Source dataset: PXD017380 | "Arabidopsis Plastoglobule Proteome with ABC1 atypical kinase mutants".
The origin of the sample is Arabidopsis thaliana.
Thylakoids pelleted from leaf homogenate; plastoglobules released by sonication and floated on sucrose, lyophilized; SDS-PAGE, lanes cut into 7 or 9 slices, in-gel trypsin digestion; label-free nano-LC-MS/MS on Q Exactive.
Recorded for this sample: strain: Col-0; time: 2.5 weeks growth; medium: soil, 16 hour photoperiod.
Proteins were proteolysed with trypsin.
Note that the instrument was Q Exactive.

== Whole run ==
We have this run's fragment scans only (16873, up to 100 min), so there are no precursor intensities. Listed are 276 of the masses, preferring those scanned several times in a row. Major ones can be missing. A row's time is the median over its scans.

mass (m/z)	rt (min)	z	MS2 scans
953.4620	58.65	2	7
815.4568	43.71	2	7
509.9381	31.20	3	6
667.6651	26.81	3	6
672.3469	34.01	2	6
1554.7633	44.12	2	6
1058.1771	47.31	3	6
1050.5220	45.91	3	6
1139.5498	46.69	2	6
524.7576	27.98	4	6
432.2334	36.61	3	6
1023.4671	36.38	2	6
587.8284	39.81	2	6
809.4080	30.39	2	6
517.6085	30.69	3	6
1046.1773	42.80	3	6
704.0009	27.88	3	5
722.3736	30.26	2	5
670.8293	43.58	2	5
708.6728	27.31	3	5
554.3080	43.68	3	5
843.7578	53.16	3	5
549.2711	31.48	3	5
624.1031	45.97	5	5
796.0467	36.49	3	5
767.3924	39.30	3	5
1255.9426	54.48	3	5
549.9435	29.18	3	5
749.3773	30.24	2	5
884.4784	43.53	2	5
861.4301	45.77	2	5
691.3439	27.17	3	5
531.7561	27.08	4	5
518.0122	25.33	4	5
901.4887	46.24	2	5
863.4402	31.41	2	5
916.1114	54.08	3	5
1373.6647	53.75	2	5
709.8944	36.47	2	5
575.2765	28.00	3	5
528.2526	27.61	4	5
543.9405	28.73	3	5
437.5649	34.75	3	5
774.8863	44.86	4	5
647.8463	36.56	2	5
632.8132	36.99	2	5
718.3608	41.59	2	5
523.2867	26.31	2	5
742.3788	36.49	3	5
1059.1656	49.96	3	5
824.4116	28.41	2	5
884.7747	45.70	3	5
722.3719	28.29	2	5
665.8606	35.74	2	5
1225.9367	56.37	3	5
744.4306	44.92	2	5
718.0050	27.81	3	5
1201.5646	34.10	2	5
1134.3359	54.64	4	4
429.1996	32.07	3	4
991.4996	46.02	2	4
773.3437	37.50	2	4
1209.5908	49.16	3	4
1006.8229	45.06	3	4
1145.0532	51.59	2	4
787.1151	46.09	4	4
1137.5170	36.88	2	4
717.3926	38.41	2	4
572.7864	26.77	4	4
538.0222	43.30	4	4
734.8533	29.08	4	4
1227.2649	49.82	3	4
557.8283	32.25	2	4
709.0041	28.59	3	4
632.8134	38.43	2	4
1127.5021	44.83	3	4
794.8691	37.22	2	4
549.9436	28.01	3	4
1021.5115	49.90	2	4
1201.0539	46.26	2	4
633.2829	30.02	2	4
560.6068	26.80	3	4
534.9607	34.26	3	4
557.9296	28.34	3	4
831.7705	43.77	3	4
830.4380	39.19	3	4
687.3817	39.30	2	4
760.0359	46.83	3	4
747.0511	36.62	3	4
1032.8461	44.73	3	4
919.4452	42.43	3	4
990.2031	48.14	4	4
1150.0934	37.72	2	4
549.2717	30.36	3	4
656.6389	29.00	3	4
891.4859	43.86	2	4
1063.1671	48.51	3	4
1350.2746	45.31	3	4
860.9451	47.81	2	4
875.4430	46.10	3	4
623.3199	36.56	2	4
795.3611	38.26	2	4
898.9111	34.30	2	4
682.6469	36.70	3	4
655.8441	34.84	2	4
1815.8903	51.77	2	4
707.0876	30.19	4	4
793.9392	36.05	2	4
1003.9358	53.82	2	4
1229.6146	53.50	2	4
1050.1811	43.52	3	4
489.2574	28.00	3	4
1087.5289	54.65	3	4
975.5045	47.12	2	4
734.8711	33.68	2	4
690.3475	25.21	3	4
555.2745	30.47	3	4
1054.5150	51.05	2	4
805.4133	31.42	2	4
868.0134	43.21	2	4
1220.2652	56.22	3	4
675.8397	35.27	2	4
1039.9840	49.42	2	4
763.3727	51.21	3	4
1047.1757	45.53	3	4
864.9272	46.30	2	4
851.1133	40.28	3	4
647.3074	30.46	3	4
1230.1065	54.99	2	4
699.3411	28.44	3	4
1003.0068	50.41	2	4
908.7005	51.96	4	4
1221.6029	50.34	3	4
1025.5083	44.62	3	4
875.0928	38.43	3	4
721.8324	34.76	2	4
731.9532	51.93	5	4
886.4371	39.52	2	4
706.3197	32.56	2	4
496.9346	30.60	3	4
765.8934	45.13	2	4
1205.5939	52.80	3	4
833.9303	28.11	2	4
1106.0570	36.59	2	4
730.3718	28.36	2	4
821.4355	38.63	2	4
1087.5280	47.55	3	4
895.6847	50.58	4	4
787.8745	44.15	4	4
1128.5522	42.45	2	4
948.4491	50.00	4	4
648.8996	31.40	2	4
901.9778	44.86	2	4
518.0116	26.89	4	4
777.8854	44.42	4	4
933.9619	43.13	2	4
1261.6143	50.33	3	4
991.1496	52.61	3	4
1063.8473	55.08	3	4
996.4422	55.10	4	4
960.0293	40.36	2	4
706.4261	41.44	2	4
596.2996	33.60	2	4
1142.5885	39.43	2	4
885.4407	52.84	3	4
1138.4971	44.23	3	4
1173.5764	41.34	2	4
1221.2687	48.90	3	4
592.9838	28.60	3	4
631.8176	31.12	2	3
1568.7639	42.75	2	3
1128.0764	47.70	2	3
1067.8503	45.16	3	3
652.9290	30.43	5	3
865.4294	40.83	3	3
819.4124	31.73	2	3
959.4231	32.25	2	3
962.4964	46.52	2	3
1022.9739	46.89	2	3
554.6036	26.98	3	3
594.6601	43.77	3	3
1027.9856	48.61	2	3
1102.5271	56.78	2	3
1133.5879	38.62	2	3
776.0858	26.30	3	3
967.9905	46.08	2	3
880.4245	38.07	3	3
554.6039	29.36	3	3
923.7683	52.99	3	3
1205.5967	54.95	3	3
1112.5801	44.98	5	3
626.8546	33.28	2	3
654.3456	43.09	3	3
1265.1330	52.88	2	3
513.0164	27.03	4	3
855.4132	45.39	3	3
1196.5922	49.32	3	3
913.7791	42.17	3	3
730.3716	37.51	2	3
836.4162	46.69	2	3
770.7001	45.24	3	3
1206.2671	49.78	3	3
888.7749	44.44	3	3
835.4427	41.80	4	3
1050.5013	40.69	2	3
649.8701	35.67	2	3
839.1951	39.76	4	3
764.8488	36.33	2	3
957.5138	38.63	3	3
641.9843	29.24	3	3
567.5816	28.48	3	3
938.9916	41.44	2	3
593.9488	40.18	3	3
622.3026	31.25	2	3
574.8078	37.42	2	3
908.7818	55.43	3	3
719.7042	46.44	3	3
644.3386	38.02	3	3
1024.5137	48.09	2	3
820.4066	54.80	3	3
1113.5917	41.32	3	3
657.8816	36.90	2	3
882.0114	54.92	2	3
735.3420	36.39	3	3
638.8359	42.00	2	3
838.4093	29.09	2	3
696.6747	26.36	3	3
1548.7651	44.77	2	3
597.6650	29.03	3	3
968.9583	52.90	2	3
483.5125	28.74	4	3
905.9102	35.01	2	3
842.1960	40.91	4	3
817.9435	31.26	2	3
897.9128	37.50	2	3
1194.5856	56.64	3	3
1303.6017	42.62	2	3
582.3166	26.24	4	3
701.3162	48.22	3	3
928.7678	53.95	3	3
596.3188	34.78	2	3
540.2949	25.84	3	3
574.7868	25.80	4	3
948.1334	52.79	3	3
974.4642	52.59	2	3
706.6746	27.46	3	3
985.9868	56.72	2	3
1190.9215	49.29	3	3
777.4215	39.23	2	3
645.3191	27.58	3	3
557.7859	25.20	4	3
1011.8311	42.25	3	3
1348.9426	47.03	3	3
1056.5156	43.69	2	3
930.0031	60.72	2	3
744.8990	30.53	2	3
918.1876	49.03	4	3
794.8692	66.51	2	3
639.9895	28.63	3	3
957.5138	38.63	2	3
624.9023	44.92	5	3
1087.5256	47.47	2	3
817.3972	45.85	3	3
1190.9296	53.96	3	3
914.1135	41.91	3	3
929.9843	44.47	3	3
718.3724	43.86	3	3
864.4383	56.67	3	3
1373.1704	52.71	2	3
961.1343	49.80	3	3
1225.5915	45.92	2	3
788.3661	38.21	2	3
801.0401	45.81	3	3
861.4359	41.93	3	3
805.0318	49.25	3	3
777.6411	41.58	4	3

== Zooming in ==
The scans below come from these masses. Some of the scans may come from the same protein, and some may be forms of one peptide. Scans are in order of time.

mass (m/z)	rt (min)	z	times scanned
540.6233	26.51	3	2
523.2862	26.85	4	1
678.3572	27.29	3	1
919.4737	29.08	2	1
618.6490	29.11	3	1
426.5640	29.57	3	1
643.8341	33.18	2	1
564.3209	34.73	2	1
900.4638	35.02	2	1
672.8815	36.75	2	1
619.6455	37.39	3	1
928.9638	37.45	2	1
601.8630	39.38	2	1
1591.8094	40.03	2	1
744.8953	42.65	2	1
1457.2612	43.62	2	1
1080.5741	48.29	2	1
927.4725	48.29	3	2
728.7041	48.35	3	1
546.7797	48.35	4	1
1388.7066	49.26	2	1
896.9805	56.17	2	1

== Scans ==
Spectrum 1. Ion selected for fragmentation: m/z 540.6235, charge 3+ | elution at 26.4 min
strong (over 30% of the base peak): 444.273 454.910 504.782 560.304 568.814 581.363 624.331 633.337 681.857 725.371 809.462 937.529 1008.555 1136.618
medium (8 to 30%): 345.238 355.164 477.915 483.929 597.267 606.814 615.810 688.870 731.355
Rank 1: VASPQ(+0.98)QAQEVHVAVR, probability 98%
Source protein: Triosephosphate isomerase, chloroplastic (TIM, Q9SKP6)
Explained peaks:
- 454.910: y_12+++
- 504.782: y_9++
- 560.304: y_10-NH3++
- 568.814: y_10++
- 581.363: y_5
- 624.331: y_11-H2O++
- 633.337: y_11++
- 681.857: y_12++
- 725.371: y_13++
- 809.462: y_7
- 937.529: y_8
- 1008.555: y_9
- 1136.618: y_10

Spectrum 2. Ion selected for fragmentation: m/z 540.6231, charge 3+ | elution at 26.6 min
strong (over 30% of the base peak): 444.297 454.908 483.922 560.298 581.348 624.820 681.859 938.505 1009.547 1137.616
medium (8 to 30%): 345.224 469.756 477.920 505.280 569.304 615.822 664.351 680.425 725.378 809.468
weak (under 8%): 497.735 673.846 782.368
The same precursor as scan 1 and at about the same time. A modification may sit on another residue here, which would move the fragments between the two sites. The peaks in common include that scan's y_7, y_12++, y_12+++ and y_13++.
Rank 1: VASPQQAQ(+0.98)EVHVAVR, probability 99%
Source protein: Triosephosphate isomerase, chloroplastic (TIM, Q9SKP6)
Explained peaks:
- 345.224: y_3
- 444.297: y_4
- 454.908: y_12+++
- 469.756: y_8++
- 483.922: y_13+++
- 505.280: y_9++
- 560.298: y_10-H2O++
- 569.304: y_10++
- 581.348: y_5
- 624.820: y_11-NH3++
- 664.351: b_7-H2O
- 673.846: b_13++
- 680.425: y_6
- 681.859: y_12++
- 725.378: y_13++
- 809.468: y_7
- 938.505: y_8
- 1009.547: y_9
- 1137.616: y_10

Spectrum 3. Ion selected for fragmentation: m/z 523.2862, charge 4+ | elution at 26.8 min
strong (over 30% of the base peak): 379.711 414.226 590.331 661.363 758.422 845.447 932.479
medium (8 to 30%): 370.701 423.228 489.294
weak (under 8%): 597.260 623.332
Rank 1: GRFAAASSSLLPSSHLVSFR, probability 60% or something else, probability 40%
Source protein: Uncharacterized protein (At1g16840, A0A178WDG2), if the peptide is right
Explained peaks:
- 370.701: y_6-H2O++
- 379.711: y_6++
- 414.226: b_4-H2O
- 423.228: y_7++
- 623.332: b_13++
- 758.422: y_6
- 845.447: y_7
- 932.479: y_8

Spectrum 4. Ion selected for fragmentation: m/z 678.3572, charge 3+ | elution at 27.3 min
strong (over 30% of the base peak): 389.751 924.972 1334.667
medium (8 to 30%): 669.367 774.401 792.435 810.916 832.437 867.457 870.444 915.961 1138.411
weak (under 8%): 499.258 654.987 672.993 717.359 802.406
Rank 1: ALDLASKPEGTGTPTK(+57.02)DFK, probability 35% or something else, probability 65%
Source protein: Uncharacterized protein At2g37660, chloroplastic (At2g37660, O80934), if the peptide is right
Explained peaks:
- 792.435: y_6
- 802.406: y_15-NH3++
- 810.916: y_15++
- 867.457: y_16++
- 870.444: b_17++
- 915.961: y_17-H2O++
- 924.972: y_17++
- 1334.667: y_12

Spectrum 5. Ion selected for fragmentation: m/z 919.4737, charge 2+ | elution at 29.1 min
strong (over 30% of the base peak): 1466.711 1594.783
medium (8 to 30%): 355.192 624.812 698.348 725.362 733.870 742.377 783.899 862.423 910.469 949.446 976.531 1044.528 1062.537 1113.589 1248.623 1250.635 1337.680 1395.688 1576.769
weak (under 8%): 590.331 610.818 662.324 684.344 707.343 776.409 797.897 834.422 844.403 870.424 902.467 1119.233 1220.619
Rank 1: LGTTQSHHSLWFAQPK, probability 99%
Source protein: Small ribosomal subunit protein uS3c (rps3, P56798)
Explained peaks:
- 590.331: y_5
- 624.812: b_11++
- 698.348: b_12++
- 707.343: b_7-H2O
- 725.362: b_7
- 733.870: b_13++
- 776.409: y_6
- 783.899: y_13++
- 797.897: b_14++
- 834.422: y_14++
- 844.403: b_8-H2O
- 862.423: b_8
- 910.469: p-H2O++
- 949.446: b_9
- 976.531: y_8
- 1044.528: b_10-H2O
- 1062.537: b_10
- 1113.589: y_9
- 1220.619: a_11
- 1248.623: b_11
- 1250.635: y_10
- 1337.680: y_11
- 1395.688: b_12
- 1466.711: b_13
- 1576.769: b_14-H2O
- 1594.783: b_14

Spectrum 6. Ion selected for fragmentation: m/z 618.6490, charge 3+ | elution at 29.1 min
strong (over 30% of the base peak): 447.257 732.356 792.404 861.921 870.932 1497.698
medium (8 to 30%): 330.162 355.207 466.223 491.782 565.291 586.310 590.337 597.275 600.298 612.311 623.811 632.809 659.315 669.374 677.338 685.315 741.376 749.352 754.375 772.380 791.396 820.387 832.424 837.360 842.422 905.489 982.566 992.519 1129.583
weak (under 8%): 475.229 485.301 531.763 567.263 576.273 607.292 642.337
Relative to scan 5, the neutral mass is about 15.99 Da heavier. Shared peaks include scan 5's y_5. Moved by the same mass, divided by the ion's charge: scan 5's b_11++ to 632.809, y_6 to 792.404, y_8 to 992.519, y_9 to 1129.583, y_14++ to 842.422.
Rank 1: LGTTQSHHSLW(+15.99)FAQPK, probability 90%
Source protein: Small ribosomal subunit protein uS3c (rps3, P56798)
Explained peaks:
- 466.223: b_9-H2O++
- 475.229: b_9++
- 531.763: b_10++
- 565.291: y_9++
- 590.337: y_5
- 623.811: b_11-H2O++
- 632.809: b_11++
- 677.338: y_11++
- 732.356: y_12-H2O++
- 741.376: y_12++
- 792.404: y_6
- 842.422: y_14++
- 861.921: y_15-H2O++
- 870.932: y_15++
- 905.489: y_7
- 992.519: y_8
- 1129.583: y_9

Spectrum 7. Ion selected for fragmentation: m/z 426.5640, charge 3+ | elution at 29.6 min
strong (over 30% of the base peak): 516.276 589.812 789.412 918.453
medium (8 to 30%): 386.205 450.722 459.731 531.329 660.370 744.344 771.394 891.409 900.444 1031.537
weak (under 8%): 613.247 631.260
Rank 1: VFLEEEKDLR, probability 99%
Source protein: PsbP domain-containing protein 1, chloroplastic (PPD1, O23403)
Explained peaks:
- 386.205: y_3-NH3
- 450.722: y_7-H2O++
- 459.731: y_7++
- 516.276: y_8++
- 531.329: y_4
- 589.812: y_9++
- 660.370: y_5
- 771.394: y_6-H2O
- 789.412: y_6
- 900.444: y_7-H2O
- 918.453: y_7
- 1031.537: y_8

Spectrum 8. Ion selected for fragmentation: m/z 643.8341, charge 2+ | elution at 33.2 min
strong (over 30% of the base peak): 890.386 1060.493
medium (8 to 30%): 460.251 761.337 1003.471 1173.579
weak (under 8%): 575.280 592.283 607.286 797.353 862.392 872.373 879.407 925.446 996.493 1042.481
Rank 1: LLGIEDADTPSR, probability 99%
Source protein: Ycf3-interacting protein 1, chloroplastic (Y3IP1, Q9LU01)
Explained peaks:
- 460.251: y_4
- 575.280: y_5
- 761.337: y_7
- 872.373: y_8-H2O
- 890.386: y_8
- 1003.471: y_9
- 1042.481: y_10-H2O
- 1060.493: y_10
- 1173.579: y_11

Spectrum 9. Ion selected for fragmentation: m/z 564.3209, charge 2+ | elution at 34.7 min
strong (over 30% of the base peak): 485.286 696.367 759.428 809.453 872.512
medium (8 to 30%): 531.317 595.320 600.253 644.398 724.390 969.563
Rank 1: SAPIDIVADVK, probability 99%
Source protein: Uncharacterized protein At1g32220, chloroplastic (At1g32220, Q9FVR6)
Explained peaks:
- 485.286: y_9++
- 531.317: y_5
- 644.398: y_6
- 759.428: y_7
- 872.512: y_8
- 969.563: y_9

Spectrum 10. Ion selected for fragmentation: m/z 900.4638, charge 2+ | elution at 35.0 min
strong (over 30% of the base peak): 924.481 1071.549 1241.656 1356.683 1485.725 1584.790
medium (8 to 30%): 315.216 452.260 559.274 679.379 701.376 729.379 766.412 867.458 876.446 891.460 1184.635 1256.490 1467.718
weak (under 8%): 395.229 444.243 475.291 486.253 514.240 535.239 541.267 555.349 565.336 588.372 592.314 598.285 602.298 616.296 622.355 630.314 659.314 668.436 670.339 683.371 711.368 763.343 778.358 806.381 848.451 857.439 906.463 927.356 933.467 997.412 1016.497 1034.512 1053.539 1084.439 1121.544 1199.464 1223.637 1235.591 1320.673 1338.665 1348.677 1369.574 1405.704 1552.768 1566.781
Rank 1: SKVEDGIFGTSGGIGFTK, probability 99%
Source protein: Photosystem II 22 kDa protein, chloroplastic (PSBS, Q9XF91)
Explained peaks:
- 395.229: y_3
- 444.243: b_4
- 541.267: b_5-H2O
- 559.274: b_5
- 565.336: y_5
- 598.285: b_6-H2O
- 616.296: b_6
- 622.355: y_6
- 679.379: y_7
- 711.368: b_7-H2O
- 729.379: b_7
- 766.412: y_8
- 848.451: a_8
- 867.458: y_9
- 876.446: b_8
- 891.460: p-H2O++
- 906.463: y_10-H2O
- 924.481: y_10
- 933.467: b_9
- 1016.497: b_10-H2O
- 1034.512: b_10
- 1053.539: y_11-H2O
- 1071.549: y_11
- 1121.544: b_11
- 1184.635: y_12
- 1223.637: y_13-H2O
- 1235.591: b_13
- 1241.656: y_13
- 1338.665: y_14-H2O
- 1348.677: b_14
- 1356.683: y_14
- 1405.704: b_15
- 1467.718: y_15-H2O
- 1485.725: y_15
- 1552.768: b_16
- 1566.781: y_16-H2O
- 1584.790: y_16

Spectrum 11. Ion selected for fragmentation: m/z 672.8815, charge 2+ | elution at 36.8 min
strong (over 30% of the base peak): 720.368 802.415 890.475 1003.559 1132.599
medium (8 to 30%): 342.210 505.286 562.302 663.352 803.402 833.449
Rank 1: VLEIGIGTGPNFK, probability 99%
Source protein: Uncharacterized protein F10D13_17 (F10D13_17, Q9C786)
Explained peaks:
- 505.286: y_4
- 562.302: y_5
- 663.352: y_6
- 720.368: y_7
- 833.449: y_8
- 890.475: y_9
- 1003.559: y_10
- 1132.599: y_11

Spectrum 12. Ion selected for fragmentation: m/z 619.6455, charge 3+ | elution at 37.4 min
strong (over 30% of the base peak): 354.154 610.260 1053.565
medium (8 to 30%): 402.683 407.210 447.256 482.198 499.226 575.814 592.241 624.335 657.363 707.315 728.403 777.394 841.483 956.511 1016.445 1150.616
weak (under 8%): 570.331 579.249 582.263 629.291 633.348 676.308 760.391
Rank 1: GSAHEQPPPDLASYLFK, probability 99%
Source protein: ATP-dependent Clp protease proteolytic subunit-related protein 4, chloroplastic (CLPR4, Q8LB10)
Explained peaks:
- 402.683: b_8++
- 482.198: b_5
- 570.331: y_4
- 575.814: y_10++
- 582.263: a_6
- 592.241: b_6-H2O
- 610.260: b_6
- 624.335: y_11++
- 657.363: y_5
- 707.315: b_7
- 728.403: y_6
- 841.483: y_7
- 956.511: y_8
- 1016.445: b_10
- 1053.565: y_9
- 1150.616: y_10

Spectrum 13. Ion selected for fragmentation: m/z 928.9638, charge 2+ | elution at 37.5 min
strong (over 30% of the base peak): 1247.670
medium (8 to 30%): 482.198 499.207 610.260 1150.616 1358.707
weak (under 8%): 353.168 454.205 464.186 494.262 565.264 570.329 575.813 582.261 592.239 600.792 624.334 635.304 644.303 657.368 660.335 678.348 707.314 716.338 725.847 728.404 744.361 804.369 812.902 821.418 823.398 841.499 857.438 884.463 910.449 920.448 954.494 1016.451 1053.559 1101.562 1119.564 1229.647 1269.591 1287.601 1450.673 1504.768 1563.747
Same neutral mass as scan 12, at another charge and at about the same time. Recurring here: that scan's b_10, y_4, y_5, y_6, y_9, y_10, y_10++ and y_11++.
Rank 1: GSAHEQPPPDLASYLFK, probability 99%
Source protein: ATP-dependent Clp protease proteolytic subunit-related protein 4, chloroplastic (CLPR4, Q8LB10)
Explained peaks:
- 454.205: a_5
- 464.186: b_5-H2O
- 482.198: b_5
- 494.262: internal PPDLA
- 565.264: b_11++
- 570.329: y_4
- 575.813: y_10++
- 582.261: a_6
- 592.239: b_6-H2O
- 600.792: b_12++
- 610.260: b_6
- 624.334: y_11++
- 635.304: b_13-H2O++
- 644.303: b_13++
- 657.368: y_5
- 707.314: b_7
- 725.847: b_14++
- 728.404: y_6
- 744.361: y_13-NH3++
- 804.369: b_8
- 812.902: y_14-NH3++
- 821.418: y_14++
- 920.448: p-NH3++
- 1016.451: b_10
- 1053.559: y_9
- 1150.616: y_10
- 1229.647: y_11-H2O
- 1247.670: y_11
- 1269.591: b_13-H2O
- 1287.601: b_13
- 1358.707: y_12-NH3
- 1450.673: b_14
- 1504.768: y_13
- 1563.747: b_15

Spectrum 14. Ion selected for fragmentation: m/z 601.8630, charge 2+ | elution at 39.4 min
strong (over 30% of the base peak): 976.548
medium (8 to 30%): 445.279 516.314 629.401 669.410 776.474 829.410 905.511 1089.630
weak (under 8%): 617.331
Rank 1: ILAEFIAGQLK, probability 99%
Source protein: Small ribosomal subunit protein uS3c (rps3, P56798)
Explained peaks:
- 445.279: y_4
- 516.314: y_5
- 629.401: y_6
- 776.474: y_7
- 905.511: y_8
- 976.548: y_9
- 1089.630: y_10

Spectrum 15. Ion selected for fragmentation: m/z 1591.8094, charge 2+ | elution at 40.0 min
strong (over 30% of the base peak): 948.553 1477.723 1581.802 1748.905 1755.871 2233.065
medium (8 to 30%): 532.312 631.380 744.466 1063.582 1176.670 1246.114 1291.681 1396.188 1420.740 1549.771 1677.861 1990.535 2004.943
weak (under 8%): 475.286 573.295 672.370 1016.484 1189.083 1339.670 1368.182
Rank 1: IIYGGSVNGGNSAELAKEEDIDGFLVGGASLK via the M+2 peak, probability 99%
Source protein: Triosephosphate isomerase, chloroplastic (TIM, Q9SKP6)
Explained peaks:
- 475.286: y_5
- 532.312: y_6
- 573.295: b_6-H2O
- 631.380: y_7
- 672.370: b_7-H2O
- 744.466: y_8
- 948.553: y_10
- 1063.582: y_11
- 1176.670: y_12
- 1189.083: y_24++
- 1246.114: y_25++
- 1291.681: y_13
- 1396.188: y_29++
- 1420.740: y_14
- 1477.723: y_30++
- 1549.771: y_15
- 1581.802: p-H2O++
- 1677.861: y_16
- 1748.905: y_17
- 2004.943: b_20
- 2233.065: b_22

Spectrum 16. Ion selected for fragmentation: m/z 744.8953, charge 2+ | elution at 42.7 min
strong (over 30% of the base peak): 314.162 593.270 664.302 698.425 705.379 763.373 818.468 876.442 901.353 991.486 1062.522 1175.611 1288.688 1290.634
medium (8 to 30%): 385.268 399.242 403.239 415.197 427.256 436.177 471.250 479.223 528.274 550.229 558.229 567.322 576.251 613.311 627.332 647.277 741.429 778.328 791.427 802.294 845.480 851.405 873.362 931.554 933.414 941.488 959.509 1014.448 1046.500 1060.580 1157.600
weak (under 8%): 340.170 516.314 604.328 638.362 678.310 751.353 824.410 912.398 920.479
Rank 1: AEIS(+27.99)ELITQLESK, probability 90%
Source protein: Probable plastid-lipid-associated protein 1, chloroplastic (PAP1, O81439)
Explained peaks:
- 558.229: b_5
- 604.328: y_5
- 705.379: y_6
- 818.468: y_7
- 931.554: y_8
- 1060.580: y_9
- 1157.600: y_10-H2O
- 1175.611: y_10
- 1288.688: y_11

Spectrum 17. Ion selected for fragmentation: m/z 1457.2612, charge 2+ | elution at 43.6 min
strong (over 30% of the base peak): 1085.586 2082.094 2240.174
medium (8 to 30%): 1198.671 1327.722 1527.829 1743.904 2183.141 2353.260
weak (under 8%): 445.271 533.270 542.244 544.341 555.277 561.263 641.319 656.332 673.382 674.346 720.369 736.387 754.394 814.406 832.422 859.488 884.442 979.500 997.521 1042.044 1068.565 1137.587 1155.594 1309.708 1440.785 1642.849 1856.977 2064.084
Rank 1: FEQGVIGTPQLTDSIEIPESVEVLGQK, probability 99%
Source protein: Probable plastid-lipid-associated protein 1, chloroplastic (PAP1, O81439)
Explained peaks:
- 445.271: y_4
- 533.270: a_5
- 542.244: internal PESVE
- 544.341: y_5
- 555.277: internal PQLTD
- 561.263: b_5
- 656.332: b_6-H2O
- 673.382: y_6
- 674.346: b_6
- 814.406: b_8-H2O
- 832.422: b_8
- 859.488: y_8
- 1068.565: y_10-NH3
- 1085.586: y_10
- 1198.671: y_11
- 1309.708: y_12-H2O
- 1327.722: y_12
- 1440.785: y_13
- 1527.829: y_14
- 1642.849: y_15
- 1743.904: y_16
- 1856.977: y_17
- 2064.084: y_19-H2O
- 2082.094: y_19
- 2183.141: y_20
- 2240.174: y_21
- 2353.260: y_22

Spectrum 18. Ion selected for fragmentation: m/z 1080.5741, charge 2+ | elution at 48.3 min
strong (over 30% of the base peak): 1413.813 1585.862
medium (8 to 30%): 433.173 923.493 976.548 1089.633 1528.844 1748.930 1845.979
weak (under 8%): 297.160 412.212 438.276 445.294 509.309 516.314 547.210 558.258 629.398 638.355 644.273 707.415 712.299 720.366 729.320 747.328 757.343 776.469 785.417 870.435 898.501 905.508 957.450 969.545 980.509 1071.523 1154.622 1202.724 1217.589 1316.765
Relative to scan 14, this peptide measures about 957.42 Da heavier. Shared peaks include scan 14's y_5, y_6, y_7, y_8, y_9 and y_10.
Rank 1: ISNPYGDPNILAEFIAGQLK, probability 99%
Source protein: Small ribosomal subunit protein uS3c (rps3, P56798)
Explained peaks:
- 297.160: b_3-H2O
- 433.173: internal PYGD
- 509.309: internal PNILA
- 516.314: y_5
- 558.258: b_5-NH3
- 629.398: y_6
- 638.355: internal PNILAE
- 644.273: internal PYGDPN
- 707.415: y_13++
- 729.320: b_7-H2O
- 747.328: b_7
- 776.469: y_7
- 905.508: y_8
- 923.493: y_17++
- 976.548: y_9
- 980.509: y_18++
- 1071.523: b_10
- 1089.633: y_10
- 1202.724: y_11
- 1316.765: y_12
- 1413.813: y_13
- 1528.844: y_14
- 1585.862: y_15
- 1748.930: y_16
- 1845.979: y_17

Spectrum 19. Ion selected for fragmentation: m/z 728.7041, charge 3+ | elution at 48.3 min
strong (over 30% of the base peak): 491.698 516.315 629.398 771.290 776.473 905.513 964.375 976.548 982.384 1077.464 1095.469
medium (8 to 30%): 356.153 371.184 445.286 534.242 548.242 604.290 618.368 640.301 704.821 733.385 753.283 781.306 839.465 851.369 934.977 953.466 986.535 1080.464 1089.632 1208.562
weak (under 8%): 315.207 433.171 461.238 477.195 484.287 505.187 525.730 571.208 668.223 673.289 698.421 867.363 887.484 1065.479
Rank 1: ISNPYGDPNILAEFIAGQLK with an aluminium ion in place of three protons (+23.958 Da); the site is not settled, probability 40% or something else, probability 60%
Source protein: Small ribosomal subunit protein uS3c (rps3, P56798), if the peptide is right
Explained peaks:
- 315.207: y_6++
- 461.238: internal LAEF
- 516.315: y_5
- 629.398: y_6
- 668.223: internal PYGD(+23.96)PN
- 753.283: b_7-H2O
- 771.290: b_7
- 776.473: y_7
- 905.513: y_8
- 964.375: b_9-H2O
- 976.548: y_9
- 982.384: b_9
- 1077.464: b_10-H2O
- 1089.632: y_10
- 1095.469: b_10
- 1208.562: b_11

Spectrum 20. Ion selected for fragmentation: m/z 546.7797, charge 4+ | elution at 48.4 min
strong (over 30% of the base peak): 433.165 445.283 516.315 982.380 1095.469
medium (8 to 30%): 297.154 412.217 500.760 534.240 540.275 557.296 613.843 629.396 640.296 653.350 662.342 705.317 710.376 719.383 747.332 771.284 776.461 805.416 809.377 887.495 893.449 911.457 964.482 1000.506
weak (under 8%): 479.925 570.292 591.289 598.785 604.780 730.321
Compared with scan 18, the neutral mass is about 23.96 Da heavier. Shared peaks include scan 18's b_7, y_5, y_6 and y_7. Moved by the same mass, divided by the ion's charge: that scan's y_9 to 1000.506, y_13++ to 719.383.
Rank 1: ISNPYGDPNILAEFIAGQLK with an aluminium ion in place of three protons (+23.958 Da) (unlocalised), probability 90%
Source protein: Small ribosomal subunit protein uS3c (rps3, P56798)
Explained peaks:
- 297.154: b_3-H2O
- 412.217: b_4
- 445.283: y_4
- 500.760: y_9++
- 516.315: y_5
- 557.296: y_10++
- 613.843: y_11++
- 629.396: y_6
- 662.342: y_12-NH3++
- 710.376: y_13-H2O++
- 719.383: y_13++
- 747.332: b_7
- 776.461: y_7
- 805.416: y_15++
- 911.457: y_8-H2O
- 1000.506: y_9

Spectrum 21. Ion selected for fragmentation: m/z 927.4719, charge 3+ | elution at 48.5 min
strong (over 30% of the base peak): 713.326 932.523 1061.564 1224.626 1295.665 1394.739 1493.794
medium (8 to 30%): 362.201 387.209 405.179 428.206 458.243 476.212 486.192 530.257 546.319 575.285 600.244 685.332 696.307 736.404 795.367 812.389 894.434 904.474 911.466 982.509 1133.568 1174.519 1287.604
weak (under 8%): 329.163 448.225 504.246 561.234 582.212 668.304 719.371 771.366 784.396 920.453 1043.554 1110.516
Rank 1: AFADAVPSWDNIVVAYEPVW(+3.99)AIGTGK, probability 90%
Source protein: Triosephosphate isomerase, chloroplastic (TIM, Q9SKP6)
Explained peaks:
- 362.201: y_4
- 405.179: b_4
- 458.243: y_9-NH3++
- 476.212: b_5
- 546.319: y_6
- 575.285: b_6
- 600.244: internal PSWDN
- 713.326: internal PSWDNI
- 719.371: y_7-NH3
- 736.404: y_7
- 932.523: y_9
- 1043.554: y_10-H2O
- 1061.564: y_10
- 1174.519: b_11
- 1224.626: y_11
- 1287.604: b_12
- 1295.665: y_12
- 1394.739: y_13
- 1493.794: y_14

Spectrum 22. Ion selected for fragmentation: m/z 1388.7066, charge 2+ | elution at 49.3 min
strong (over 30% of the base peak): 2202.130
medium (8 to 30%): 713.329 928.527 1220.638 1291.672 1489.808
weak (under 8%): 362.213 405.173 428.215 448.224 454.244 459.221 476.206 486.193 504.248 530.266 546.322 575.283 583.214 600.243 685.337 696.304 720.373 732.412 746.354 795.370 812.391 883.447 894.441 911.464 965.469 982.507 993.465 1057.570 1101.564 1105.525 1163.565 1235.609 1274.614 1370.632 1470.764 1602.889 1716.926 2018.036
Compared with scan 21, the neutral mass is about 4.00 Da lighter. Shared peaks include scan 21's b_4, b_6 and y_6. Shifted by that mass: scan 21's y_7 to 732.412, y_9 to 928.527, y_10 to 1057.570, y_11 to 1220.638, y_12 to 1291.672.
Rank 1: AFADAVPSWDNIVVAYEPVWAIGTGK, probability 99%
Source protein: Triosephosphate isomerase, chloroplastic (TIM, Q9SKP6)
Explained peaks:
- 405.173: b_4
- 454.244: internal PVWA
- 546.322: y_6
- 575.283: b_6
- 600.243: internal PSWDN
- 713.329: internal PSWDNI
- 732.412: y_7
- 928.527: y_9
- 1057.570: y_10
- 1101.564: y_20++
- 1220.638: y_11
- 1235.609: y_23-NH3++
- 1291.672: y_12
- 1489.808: y_14
- 1602.889: y_15
- 1716.926: y_16
- 2018.036: y_18
- 2202.130: y_20

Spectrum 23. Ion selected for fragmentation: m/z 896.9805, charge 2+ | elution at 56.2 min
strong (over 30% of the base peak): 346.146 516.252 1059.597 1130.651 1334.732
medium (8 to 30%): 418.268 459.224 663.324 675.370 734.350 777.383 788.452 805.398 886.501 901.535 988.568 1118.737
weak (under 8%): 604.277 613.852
Rank 1: (+27.99)-VAM(+15.99)IGFAASLLGEALTGK, probability 90%
Source protein: Photosystem II 22 kDa protein, chloroplastic (PSBS, Q9XF91)
Explained peaks:
- 346.146: b_3
- 418.268: y_4
- 459.224: b_4
- 516.252: b_5
- 663.324: b_6
- 675.370: y_7
- 734.350: b_7
- 788.452: y_8
- 805.398: b_8
- 901.535: y_9
- 988.568: y_10
- 1059.597: y_11
- 1130.651: y_12
- 1334.732: y_14

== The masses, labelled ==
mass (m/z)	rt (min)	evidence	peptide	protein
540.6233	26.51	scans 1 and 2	VASPQQAQ(+0.98)EVHVAVR	TIM
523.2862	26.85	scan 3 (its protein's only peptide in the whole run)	GRFAAASSSLLPSSHLVSFR (uncertain)	Uncharacterized protein (A0A178WDG2), if the peptide is right (rests on one peptide)
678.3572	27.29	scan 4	ALDLASKPEGTGTPTK(+57.02)DFK (only a guess)	At2g37660, if the peptide is right
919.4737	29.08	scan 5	LGTTQSHHSLWFAQPK	rps3
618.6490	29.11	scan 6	LGTTQSHHSLW(+15.99)FAQPK	rps3
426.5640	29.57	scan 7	VFLEEEKDLR	PPD1
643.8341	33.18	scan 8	LLGIEDADTPSR	Y3IP1
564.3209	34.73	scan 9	SAPIDIVADVK	At1g32220
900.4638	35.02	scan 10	SKVEDGIFGTSGGIGFTK	PSBS
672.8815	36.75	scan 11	VLEIGIGTGPNFK	Uncharacterized protein F10D13_17 (Q9C786)
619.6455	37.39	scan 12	GSAHEQPPPDLASYLFK	CLPR4
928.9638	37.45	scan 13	GSAHEQPPPDLASYLFK	CLPR4
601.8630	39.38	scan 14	ILAEFIAGQLK	rps3
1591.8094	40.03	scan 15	IIYGGSVNGGNSAELAKEEDIDGFLVGGASLK via the M+2 peak	TIM
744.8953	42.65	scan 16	AEIS(+27.99)ELITQLESK	PAP1
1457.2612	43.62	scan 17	FEQGVIGTPQLTDSIEIPESVEVLGQK	PAP1
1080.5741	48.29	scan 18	ISNPYGDPNILAEFIAGQLK	rps3
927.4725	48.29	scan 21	AFADAVPSWDNIVVAYEPVW(+3.99)AIGTGK	TIM
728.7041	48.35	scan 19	ISNPYGDPNILAEFIAGQLK with an aluminium ion in place of three protons (+23.958 Da); the site is not settled (only a guess)	rps3, if the peptide is right
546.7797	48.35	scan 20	ISNPYGDPNILAEFIAGQLK and an aluminium ion in place of three protons (+23.958 Da), position not fixed by the fragments	rps3
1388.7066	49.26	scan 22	AFADAVPSWDNIVVAYEPVWAIGTGK	TIM
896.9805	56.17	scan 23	(+27.99)-VAM(+15.99)IGFAASLLGEALTGK	PSBS

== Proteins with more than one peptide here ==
- Scans 1, 2, 15, 21 and 22: 3 peptides of Triosephosphate isomerase, chloroplastic (TIM, Q9SKP6). These scans cover residues 209-249 and 266-297 of its 315 residues.
- Scans 5, 6, 14, 18 and 20: 3 peptides of Small ribosomal subunit protein uS3c (rps3, P56798). These scans cover residues 12-27 and 117-136 of its 218 residues. Scan 19 may belong here too.
- Scans 10 and 23: 2 peptides of Photosystem II 22 kDa protein, chloroplastic (PSBS, Q9XF91). These scans cover residues 70-87 and 96-113 of its 265 residues.
- Scans 16 and 17: 2 peptides of Probable plastid-lipid-associated protein 1, chloroplastic (PAP1, O81439). These scans cover residues 117-129 and 217-243 of its 318 residues.